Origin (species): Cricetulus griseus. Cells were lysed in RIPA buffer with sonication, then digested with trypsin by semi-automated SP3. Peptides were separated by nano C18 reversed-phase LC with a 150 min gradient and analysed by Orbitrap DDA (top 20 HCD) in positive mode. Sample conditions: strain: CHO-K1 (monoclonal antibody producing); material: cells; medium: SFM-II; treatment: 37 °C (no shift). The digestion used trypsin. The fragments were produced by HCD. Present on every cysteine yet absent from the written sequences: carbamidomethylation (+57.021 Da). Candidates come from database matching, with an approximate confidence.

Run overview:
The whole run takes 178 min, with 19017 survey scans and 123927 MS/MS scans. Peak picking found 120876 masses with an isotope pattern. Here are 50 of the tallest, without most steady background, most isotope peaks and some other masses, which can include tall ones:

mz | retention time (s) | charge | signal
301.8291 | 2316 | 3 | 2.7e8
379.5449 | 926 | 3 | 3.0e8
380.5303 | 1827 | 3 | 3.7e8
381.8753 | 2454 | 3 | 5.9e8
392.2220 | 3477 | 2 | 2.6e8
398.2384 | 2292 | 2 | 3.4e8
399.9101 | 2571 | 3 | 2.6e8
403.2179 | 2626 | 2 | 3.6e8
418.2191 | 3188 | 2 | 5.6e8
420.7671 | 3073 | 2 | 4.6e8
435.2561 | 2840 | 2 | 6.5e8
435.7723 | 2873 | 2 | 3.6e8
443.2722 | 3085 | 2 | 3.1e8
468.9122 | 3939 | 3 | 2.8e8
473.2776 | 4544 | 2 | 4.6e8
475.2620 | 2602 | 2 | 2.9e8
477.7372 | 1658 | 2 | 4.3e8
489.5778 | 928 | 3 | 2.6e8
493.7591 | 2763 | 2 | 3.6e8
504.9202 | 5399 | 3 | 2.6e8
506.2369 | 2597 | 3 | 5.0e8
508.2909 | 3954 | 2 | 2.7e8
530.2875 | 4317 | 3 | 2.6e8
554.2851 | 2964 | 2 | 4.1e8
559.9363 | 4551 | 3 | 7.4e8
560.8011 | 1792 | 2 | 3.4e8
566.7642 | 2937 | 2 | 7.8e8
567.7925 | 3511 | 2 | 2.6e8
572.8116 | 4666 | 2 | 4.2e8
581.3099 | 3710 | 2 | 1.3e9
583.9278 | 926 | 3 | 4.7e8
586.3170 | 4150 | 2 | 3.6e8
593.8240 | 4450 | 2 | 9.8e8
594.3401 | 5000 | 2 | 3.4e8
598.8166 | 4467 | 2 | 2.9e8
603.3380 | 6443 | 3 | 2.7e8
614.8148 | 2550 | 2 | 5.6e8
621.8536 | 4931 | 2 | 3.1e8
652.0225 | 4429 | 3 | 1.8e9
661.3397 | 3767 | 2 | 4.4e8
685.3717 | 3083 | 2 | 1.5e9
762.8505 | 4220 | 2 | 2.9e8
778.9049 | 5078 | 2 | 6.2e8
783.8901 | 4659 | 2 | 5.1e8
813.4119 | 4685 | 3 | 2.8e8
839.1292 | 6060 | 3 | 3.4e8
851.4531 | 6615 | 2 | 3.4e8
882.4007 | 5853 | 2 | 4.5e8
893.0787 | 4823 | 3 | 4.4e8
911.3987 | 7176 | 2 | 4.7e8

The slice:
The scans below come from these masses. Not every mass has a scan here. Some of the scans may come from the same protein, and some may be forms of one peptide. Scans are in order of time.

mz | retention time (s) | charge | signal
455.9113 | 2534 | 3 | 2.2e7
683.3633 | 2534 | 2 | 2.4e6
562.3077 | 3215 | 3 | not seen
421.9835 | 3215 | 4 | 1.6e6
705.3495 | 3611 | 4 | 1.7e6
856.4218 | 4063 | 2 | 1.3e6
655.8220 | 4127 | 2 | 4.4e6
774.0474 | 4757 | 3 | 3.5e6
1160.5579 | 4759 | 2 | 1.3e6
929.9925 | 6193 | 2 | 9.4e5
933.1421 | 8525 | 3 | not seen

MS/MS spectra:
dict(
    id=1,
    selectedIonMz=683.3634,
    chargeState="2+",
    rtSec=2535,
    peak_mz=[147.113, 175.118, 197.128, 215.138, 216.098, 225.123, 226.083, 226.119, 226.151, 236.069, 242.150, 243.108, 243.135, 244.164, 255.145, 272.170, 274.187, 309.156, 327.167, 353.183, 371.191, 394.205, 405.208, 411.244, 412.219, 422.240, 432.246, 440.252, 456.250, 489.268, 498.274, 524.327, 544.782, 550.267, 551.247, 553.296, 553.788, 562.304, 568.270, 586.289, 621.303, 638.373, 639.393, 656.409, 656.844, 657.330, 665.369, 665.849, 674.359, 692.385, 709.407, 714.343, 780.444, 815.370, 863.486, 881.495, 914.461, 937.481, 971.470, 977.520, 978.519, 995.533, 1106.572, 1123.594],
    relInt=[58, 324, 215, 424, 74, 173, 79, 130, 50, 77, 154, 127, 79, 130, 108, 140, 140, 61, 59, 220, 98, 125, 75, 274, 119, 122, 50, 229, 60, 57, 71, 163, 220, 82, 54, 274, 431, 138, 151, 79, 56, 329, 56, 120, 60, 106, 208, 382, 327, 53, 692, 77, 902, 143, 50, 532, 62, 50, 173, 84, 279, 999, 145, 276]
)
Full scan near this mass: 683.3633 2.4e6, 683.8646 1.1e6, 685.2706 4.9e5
Best hit: ELQNTAANLHVR - very high
From: Secretory carrier-associated membrane protein (Scamp2, A0A061I9E0)
Peaks accounted for: y1 = 175.118 | y2 = 274.187 | y3 = 411.244 | y4 = 524.327 | y5 = 638.373 | y6 = 709.407 | y7 = 780.444 | y8 = 881.495 | y9 = 995.533 | y9^2+ = 498.274 | y10 = 1123.594 | y10^2+ = 562.304 | b2 = 243.135 | b3 = 371.191 | b5 = 586.289 | b6 = 657.330 | y6-NH3 = 692.385 | y8-H2O = 863.486 | y8-H2O^2+ = 432.246 | y9-H2O = 977.520 | y9-NH3 = 978.519 | y9-H2O^2+ = 489.268 | y10-NH3 = 1106.572 | y10-H2O^2+ = 553.296 | y10-NH3^2+ = 553.788 | b2-H2O = 225.123 | b3-H2O = 353.183 | b5-H2O = 568.270 | b9-H2O = 937.481 | a2 = 215.138 | parent-H2O^2+ = 674.359 | int NT = 216.098 | int LQ = 242.150 | int QN = 243.108

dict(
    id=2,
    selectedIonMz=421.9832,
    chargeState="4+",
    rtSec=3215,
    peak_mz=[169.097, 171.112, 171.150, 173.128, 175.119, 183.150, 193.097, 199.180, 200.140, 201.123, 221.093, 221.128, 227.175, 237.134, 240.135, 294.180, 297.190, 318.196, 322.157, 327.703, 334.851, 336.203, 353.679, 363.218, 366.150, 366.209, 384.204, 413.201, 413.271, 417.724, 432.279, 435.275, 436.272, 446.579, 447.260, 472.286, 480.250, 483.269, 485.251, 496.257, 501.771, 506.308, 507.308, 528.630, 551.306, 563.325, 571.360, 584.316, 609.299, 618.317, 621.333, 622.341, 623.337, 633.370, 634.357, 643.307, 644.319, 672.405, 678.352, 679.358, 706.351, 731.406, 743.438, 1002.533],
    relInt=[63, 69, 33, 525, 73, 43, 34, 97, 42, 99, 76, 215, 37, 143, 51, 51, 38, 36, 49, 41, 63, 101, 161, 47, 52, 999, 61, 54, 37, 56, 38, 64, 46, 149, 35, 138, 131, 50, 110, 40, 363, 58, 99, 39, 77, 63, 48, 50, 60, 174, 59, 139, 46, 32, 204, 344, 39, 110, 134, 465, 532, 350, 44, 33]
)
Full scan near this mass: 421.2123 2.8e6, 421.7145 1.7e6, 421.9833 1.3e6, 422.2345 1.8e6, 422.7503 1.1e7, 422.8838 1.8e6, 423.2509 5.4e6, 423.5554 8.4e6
Best hit: TFVHVVPAKPEGTFR - very high
From: Large ribosomal subunit protein bL27m (Mrpl27, G3HBF1)
Peaks accounted for: y1 = 175.119 | y4 = 480.250 | y5 = 609.299 | y6 = 706.351 | y6^2+ = 353.679 | y7^2+ = 417.724 | y9 = 1002.533 | y9^2+ = 501.771 | y9^3+ = 334.851 | y10^2+ = 551.306 | y12^3+ = 446.579 | y14^3+ = 528.630 | b4 = 485.251 | b5 = 584.316 | b12-NH3^2+ = 623.337 | a2 = 221.128 | int PAK = 297.190 | int VHV = 336.203 | int FVH = 384.204 | int FVHV = 483.269
Further peaks fit a co-eluting peptide: IPAMTIAK/2 at m/z 422.75, with y4 = 432.279 | y5 = 563.325 | y6 = 634.357 | y7 = 731.406

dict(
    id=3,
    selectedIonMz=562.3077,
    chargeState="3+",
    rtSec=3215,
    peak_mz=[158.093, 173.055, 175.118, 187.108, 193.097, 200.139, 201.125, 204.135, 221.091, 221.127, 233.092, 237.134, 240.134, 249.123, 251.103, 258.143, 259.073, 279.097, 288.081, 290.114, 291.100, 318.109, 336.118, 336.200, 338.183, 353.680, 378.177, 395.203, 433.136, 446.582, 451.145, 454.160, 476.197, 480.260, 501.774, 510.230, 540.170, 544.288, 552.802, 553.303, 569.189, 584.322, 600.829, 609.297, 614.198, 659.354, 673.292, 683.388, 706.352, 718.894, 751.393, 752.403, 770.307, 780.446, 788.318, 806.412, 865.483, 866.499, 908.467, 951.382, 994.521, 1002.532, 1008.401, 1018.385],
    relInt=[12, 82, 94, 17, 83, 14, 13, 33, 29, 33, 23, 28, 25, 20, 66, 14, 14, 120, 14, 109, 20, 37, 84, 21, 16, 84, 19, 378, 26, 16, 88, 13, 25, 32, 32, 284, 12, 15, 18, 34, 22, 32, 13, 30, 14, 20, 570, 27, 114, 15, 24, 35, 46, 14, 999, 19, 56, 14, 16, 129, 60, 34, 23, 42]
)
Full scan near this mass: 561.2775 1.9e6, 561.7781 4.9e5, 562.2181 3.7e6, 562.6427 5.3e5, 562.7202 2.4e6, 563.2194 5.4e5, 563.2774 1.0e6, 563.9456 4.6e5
Same neutral mass as scan 2, at another charge and at about the same time. Shared peaks include scan 2's y1, y4, y5, y6, y6^2+, y9, y9^2+ and y12^3+.
Best hit: TFVHVVPAKPEGTFR - high
From: Large ribosomal subunit protein bL27m (Mrpl27, G3HBF1)
Peaks accounted for: y1 = 175.118 | y4 = 480.260 | y5 = 609.297 | y6 = 706.352 | y6^2+ = 353.680 | y9 = 1002.532 | y9^2+ = 501.774 | y11^2+ = 600.829 | y12^3+ = 446.582 | y13^2+ = 718.894 | b2 = 249.123 | b5 = 584.322 | b6 = 683.388 | b7 = 780.446 | y1-NH3 = 158.093 | a2 = 221.127

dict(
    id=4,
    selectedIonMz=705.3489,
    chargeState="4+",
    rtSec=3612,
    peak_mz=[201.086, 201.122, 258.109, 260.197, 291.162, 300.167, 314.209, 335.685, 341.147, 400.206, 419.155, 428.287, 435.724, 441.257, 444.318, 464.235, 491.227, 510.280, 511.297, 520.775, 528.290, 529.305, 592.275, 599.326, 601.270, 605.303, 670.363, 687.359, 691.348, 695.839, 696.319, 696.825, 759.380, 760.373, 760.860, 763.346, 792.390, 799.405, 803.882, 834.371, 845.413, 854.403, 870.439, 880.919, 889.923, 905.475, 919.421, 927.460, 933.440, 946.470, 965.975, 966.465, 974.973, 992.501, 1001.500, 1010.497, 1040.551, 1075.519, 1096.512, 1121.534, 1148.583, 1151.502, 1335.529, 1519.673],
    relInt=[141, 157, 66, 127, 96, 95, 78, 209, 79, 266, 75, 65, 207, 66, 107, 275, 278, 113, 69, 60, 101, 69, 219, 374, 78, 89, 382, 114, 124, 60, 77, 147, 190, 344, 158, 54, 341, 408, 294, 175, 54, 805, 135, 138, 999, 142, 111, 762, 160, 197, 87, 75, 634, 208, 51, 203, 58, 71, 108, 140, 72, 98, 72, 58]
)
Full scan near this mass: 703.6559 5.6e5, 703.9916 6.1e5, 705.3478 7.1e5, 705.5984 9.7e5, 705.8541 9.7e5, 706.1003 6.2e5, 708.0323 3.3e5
Best hit: RAAAASAAEAGIATSGTEGERDTDDALLK - high
From: 26S proteasome non-ATPase regulatory subunit 4 (H671_1g1430, A0A2Z6LPQ5)
Peaks accounted for: y2 = 260.197 | y4 = 444.318 | y14^2+ = 760.373 | y15^2+ = 803.882 | y16^2+ = 854.403 | y17^2+ = 889.923 | y18^2+ = 946.470 | y19^2+ = 974.973 | y20^2+ = 1010.497 | b5 = 441.257 | b6 = 528.290 | b7 = 599.326 | b7^2+ = 300.167 | b8 = 670.363 | b8^2+ = 335.685 | b9 = 799.405 | b9^2+ = 400.206 | b10 = 870.439 | b10^2+ = 435.724 | b11 = 927.460 | b11^2+ = 464.235 | b12 = 1040.551 | b12^2+ = 520.775 | y17-H2O^2+ = 880.919 | y19-H2O^2+ = 965.975 | y19-NH3^2+ = 966.465 | y20-H2O^2+ = 1001.500 | b6-H2O = 510.280 | b7-H2O^2+ = 291.162 | int AE = 201.086 | int EAG = 258.109
Further peaks fit a co-eluting peptide: TGMESLTVTPCSK/2 at m/z 705.83, with y4 = 491.227 | y5 = 592.275 | y6 = 691.348 | y7 = 792.390 | y8 = 905.475 | y9 = 992.501

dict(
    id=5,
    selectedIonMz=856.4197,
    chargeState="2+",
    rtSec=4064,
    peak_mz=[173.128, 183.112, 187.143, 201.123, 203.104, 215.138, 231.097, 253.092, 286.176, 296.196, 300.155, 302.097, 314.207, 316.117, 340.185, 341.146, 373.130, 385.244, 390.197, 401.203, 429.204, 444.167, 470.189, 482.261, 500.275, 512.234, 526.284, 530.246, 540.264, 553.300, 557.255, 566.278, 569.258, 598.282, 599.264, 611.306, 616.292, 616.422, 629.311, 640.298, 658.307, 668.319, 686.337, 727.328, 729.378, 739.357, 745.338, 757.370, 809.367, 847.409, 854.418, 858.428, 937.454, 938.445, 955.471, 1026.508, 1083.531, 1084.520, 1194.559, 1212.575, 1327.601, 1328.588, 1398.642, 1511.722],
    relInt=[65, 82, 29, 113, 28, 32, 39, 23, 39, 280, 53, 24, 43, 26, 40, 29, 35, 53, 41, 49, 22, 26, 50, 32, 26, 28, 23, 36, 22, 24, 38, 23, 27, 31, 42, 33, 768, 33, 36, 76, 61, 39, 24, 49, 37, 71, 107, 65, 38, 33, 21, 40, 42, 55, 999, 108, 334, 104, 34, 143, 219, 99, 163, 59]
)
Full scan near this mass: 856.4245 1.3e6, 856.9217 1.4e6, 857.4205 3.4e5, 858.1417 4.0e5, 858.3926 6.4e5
Best hit: VTLADEGAPLEPENEK - very high
From: Scaffold attachment factor B2 isoform X1 (Safb2, A0A9J7H1T5)
Peaks accounted for: y3 = 390.197 | y5 = 616.292 | y6 = 745.338 | y7 = 858.428 | y8 = 955.471 | y9 = 1026.508 | y10 = 1083.531 | y11 = 1212.575 | y12 = 1327.601 | y13 = 1398.642 | y14 = 1511.722 | b2 = 201.123 | b3 = 314.207 | b4 = 385.244 | b5 = 500.275 | b6 = 629.311 | b7 = 686.337 | b8 = 757.370 | b9 = 854.418 | y5-H2O = 598.282 | y5-NH3 = 599.264 | y6-H2O = 727.328 | y8-H2O = 937.454 | y8-NH3 = 938.445 | y11-H2O = 1194.559 | b2-H2O = 183.112 | b3-H2O = 296.196 | b5-H2O = 482.261 | b6-H2O = 611.306 | b7-H2O = 668.319 | b8-H2O = 739.357 | a2 = 173.128 | a8 = 729.378 | parent-H2O^2+ = 847.409 | int TL-CO = 187.143 | int TL = 215.138 | int TLA = 286.176 | int LAD = 300.155 | int DEG = 302.097 | int ADE = 316.117 | int PLE = 340.185 | int PEN = 341.146 | int TLAD = 401.203 | int EPEN = 470.189 | int PLEPE = 566.278

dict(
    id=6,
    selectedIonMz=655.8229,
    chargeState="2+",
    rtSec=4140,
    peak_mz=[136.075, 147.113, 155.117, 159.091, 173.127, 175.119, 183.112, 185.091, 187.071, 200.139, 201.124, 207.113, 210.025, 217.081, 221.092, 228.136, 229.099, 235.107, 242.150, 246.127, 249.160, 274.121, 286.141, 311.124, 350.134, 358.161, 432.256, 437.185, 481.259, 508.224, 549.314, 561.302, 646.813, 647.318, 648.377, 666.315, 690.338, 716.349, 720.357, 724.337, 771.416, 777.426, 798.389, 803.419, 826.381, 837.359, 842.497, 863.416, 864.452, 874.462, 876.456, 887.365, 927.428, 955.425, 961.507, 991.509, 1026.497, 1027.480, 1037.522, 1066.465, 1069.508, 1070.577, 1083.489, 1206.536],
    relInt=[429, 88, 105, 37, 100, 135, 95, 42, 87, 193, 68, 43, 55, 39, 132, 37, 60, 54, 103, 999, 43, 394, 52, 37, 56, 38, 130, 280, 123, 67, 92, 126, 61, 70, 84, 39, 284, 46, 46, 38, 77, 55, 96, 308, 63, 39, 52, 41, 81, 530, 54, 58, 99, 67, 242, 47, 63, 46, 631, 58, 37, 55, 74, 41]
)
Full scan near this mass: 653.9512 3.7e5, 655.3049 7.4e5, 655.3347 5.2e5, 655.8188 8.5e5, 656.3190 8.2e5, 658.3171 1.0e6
Best hit: CLYALEEGTVR - very high
From: Large ribosomal subunit protein bL27m (Mrpl27, G3HBF1)
Peaks accounted for: y1 = 175.119 | y4 = 432.256 | y5 = 561.302 | y6 = 690.338 | y7 = 803.419 | y8 = 874.462 | y9 = 1037.522 | b2 = 274.121 | b3 = 437.185 | b4 = 508.224 | a2 = 246.127 | parent-H2O^2+ = 646.813 | int TV-CO = 173.127 | int TV-H2O = 183.112 | int EG = 187.071 | int TV = 201.124 | int YA-CO = 207.113 | int YA = 235.107 | imm Y = 136.075 | parent-H2O^2+ iso1 = 647.318

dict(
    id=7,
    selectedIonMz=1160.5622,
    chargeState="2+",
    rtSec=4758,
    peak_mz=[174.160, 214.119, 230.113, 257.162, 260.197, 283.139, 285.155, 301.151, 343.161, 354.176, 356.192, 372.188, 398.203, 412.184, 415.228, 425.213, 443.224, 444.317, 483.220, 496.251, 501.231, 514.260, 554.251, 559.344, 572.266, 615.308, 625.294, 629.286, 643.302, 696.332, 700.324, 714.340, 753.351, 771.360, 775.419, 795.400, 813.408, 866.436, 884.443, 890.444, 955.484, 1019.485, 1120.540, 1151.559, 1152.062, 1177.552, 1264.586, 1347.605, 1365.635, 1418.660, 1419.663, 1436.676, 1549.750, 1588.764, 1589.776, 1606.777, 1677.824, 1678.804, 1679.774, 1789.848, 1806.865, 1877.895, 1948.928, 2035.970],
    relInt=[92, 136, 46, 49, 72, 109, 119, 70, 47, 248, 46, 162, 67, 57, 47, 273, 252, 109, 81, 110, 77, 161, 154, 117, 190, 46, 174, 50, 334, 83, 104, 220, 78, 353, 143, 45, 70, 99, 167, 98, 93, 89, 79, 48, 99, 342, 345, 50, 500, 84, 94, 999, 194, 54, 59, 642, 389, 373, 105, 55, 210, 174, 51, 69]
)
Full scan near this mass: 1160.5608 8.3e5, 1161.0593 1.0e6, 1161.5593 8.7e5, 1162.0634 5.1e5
Best hit: AAAASAAEAGIATSGTEDTDDALLK - very high
From: a variant or close relative of 26S proteasome non-ATPase regulatory subunit 4 (H671_1g1430, A0A2Z6LPQ5)
Peaks accounted for: y2 = 260.197 | y4 = 444.317 | y5 = 559.344 | y7 = 775.419 | y8 = 890.444 | y9 = 1019.485 | y10 = 1120.540 | y11 = 1177.552 | y12 = 1264.586 | y13 = 1365.635 | y14 = 1436.676 | y15 = 1549.750 | y16 = 1606.777 | y17 = 1677.824 | y18 = 1806.865 | y19 = 1877.895 | y20 = 1948.928 | y21 = 2035.970 | b3 = 214.119 | b4 = 285.155 | b5 = 372.188 | b6 = 443.224 | b7 = 514.260 | b8 = 643.302 | b9 = 714.340 | b10 = 771.360 | b11 = 884.443 | b12 = 955.484 | y14-H2O = 1418.660 | y16-H2O = 1588.764 | y18-NH3 = 1789.848 | b5-H2O = 354.176 | b6-H2O = 425.213 | b7-H2O = 496.251 | b8-H2O = 625.294 | b9-H2O = 696.332 | b10-H2O = 753.351 | b11-H2O = 866.436 | a4 = 257.162 | a6 = 415.228 | a8 = 615.308 | parent-H2O^2+ = 1151.559 | int AAS = 230.113 | int AAAS = 301.151 | int AAEA = 343.161 | parent-H2O^2+ iso1 = 1152.062 | y14-H2O iso1 = 1419.663 | y16-H2O iso1 = 1589.776

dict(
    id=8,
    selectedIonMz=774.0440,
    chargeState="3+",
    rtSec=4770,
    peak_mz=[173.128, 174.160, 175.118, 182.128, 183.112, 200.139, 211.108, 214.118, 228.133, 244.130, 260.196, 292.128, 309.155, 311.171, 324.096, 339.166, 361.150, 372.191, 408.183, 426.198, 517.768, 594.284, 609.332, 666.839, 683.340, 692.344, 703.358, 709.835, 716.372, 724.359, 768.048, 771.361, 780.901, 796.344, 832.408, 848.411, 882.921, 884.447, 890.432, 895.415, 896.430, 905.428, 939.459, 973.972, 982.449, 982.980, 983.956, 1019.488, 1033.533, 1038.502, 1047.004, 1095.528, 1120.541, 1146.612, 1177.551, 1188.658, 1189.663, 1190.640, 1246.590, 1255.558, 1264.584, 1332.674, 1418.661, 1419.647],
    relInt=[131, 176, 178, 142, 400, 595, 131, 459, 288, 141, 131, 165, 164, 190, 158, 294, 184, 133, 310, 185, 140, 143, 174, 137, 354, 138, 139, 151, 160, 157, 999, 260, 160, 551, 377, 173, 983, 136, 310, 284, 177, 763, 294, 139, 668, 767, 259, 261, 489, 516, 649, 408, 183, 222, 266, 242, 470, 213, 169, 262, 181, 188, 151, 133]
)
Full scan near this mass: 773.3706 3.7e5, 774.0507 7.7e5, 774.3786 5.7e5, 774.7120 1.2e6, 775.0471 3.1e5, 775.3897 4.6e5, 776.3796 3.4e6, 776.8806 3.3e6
Same neutral mass as scan 7, in a different charge state and at about the same time. The peaks in common include scan 7's b10, b11, y2, y8, y9, y10, y11 and y12.
Best hit: AAAASAAEAGIATSGTEDTDDALLK - high
From: a variant or close relative of 26S proteasome non-ATPase regulatory subunit 4 (H671_1g1430, A0A2Z6LPQ5)
Peaks accounted for: y2 = 260.196 | y8 = 890.432 | y9 = 1019.488 | y10 = 1120.541 | y11 = 1177.551 | y12 = 1264.584 | y19^2+ = 939.459 | b3 = 214.118 | b5 = 372.191 | b10 = 771.361 | b11 = 884.447 | y12-H2O = 1246.590 | y14-H2O = 1418.661 | y14-NH3 = 1419.647 | y14-H2O^2+ = 709.835 | y18-NH3^2+ = 895.415 | parent-H2O^3+ = 768.048

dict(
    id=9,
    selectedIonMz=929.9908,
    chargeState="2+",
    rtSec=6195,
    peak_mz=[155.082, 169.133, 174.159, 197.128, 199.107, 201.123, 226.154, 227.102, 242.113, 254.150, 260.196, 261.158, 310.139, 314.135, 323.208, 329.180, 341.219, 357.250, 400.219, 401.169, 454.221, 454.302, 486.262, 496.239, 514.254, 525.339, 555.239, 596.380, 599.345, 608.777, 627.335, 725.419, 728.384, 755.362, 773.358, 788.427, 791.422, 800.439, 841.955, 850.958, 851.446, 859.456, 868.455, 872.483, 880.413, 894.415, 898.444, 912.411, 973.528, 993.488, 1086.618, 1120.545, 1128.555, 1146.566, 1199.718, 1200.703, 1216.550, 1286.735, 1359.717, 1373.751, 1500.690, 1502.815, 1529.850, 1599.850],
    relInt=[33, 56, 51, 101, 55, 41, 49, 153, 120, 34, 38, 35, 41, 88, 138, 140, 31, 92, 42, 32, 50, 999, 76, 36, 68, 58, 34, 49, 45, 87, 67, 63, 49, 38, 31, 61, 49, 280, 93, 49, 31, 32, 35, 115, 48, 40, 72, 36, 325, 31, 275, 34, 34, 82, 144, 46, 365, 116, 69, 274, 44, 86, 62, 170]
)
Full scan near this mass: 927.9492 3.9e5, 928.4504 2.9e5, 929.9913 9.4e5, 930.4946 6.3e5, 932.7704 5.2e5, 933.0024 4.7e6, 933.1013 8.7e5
Best hit: GTTPESSLITFEAAPPKL - very high
From: Transmembrane protein 115 (Tmem115, G3H8B8)
Peaks accounted for: y2 = 260.196 | y3 = 357.250 | y4 = 454.302 | y5 = 525.339 | y6 = 596.380 | y7 = 725.419 | y8 = 872.483 | y9 = 973.528 | y10 = 1086.618 | y11 = 1199.718 | y12 = 1286.735 | y13 = 1373.751 | y14 = 1502.815 | y15 = 1599.850 | y15^2+ = 800.439 | y16^2+ = 850.958 | b8 = 773.358 | y15-H2O^2+ = 791.422 | y16-H2O^2+ = 841.955 | b3-H2O = 242.113 | b6-H2O = 555.239 | b8-H2O = 755.362 | b9-H2O = 868.455 | int TP = 199.107 | int SL = 201.123 | int PK = 226.154 | int PE = 227.102 | int PES = 314.135 | int PPK = 323.208 | int PESS = 401.169 | int PESSL = 514.254 | int PESSLI = 627.335

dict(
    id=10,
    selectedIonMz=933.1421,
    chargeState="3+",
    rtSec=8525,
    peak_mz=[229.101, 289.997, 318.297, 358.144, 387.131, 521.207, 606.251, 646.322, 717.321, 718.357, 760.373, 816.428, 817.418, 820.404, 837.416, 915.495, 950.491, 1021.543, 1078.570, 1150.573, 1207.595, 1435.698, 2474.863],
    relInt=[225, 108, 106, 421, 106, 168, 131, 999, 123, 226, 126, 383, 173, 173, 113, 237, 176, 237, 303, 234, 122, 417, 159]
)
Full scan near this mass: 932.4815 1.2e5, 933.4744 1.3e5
Best hit: YVFNLAELAELVPMEYVGIPECIK - high
From: BCL2/adenovirus E1B interacting protein 2 (Bnip2, A0A8C2MUX7)
Peaks accounted for: y5 = 646.322 | y7 = 816.428 | y8 = 915.495 | y9 = 1078.570 | y10 = 1207.595 | y12 = 1435.698 | y12^2+ = 718.357 | b7 = 837.416 | b8 = 950.491 | b9 = 1021.543 | b10 = 1150.573 | b7-NH3 = 820.404 | int PM = 229.101 | int PME = 358.144 | int PEC = 387.131 | int PMEY = 521.207

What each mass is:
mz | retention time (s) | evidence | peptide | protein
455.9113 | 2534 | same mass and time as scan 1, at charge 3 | ELQNTAANLHVR | Scamp2
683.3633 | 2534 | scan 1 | ELQNTAANLHVR | Scamp2
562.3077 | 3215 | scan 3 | TFVHVVPAKPEGTFR | Mrpl27
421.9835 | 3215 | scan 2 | TFVHVVPAKPEGTFR | Mrpl27
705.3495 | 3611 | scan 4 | RAAAASAAEAGIATSGTEGERDTDDALLK | 26S proteasome non-ATPase regulatory subunit 4 (A0A2Z6LPQ5)
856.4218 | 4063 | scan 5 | VTLADEGAPLEPENEK | Safb2
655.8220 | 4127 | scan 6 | CLYALEEGTVR | Mrpl27
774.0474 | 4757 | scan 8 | AAAASAAEAGIATSGTEDTDDALLK | a variant or close relative of 26S proteasome non-ATPase regulatory subunit 4 (A0A2Z6LPQ5)
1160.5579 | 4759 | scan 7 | AAAASAAEAGIATSGTEDTDDALLK | a variant or close relative of 26S proteasome non-ATPase regulatory subunit 4 (A0A2Z6LPQ5)
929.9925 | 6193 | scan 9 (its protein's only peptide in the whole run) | GTTPESSLITFEAAPPKL | Tmem115 (rests on one peptide)
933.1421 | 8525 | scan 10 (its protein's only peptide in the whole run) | YVFNLAELAELVPMEYVGIPECIK | Bnip2 (rests on one peptide)

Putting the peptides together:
- Scans 2, 3 and 6: 2 peptides of Large ribosomal subunit protein bL27m (Mrpl27, G3HBF1). These scans cover residues 86-96 and 127-141 of its 146 residues.
- Scans 4, 7 and 8: 2 peptides of 26S proteasome non-ATPase regulatory subunit 4 (H671_1g1430, A0A2Z6LPQ5) or of its close relatives.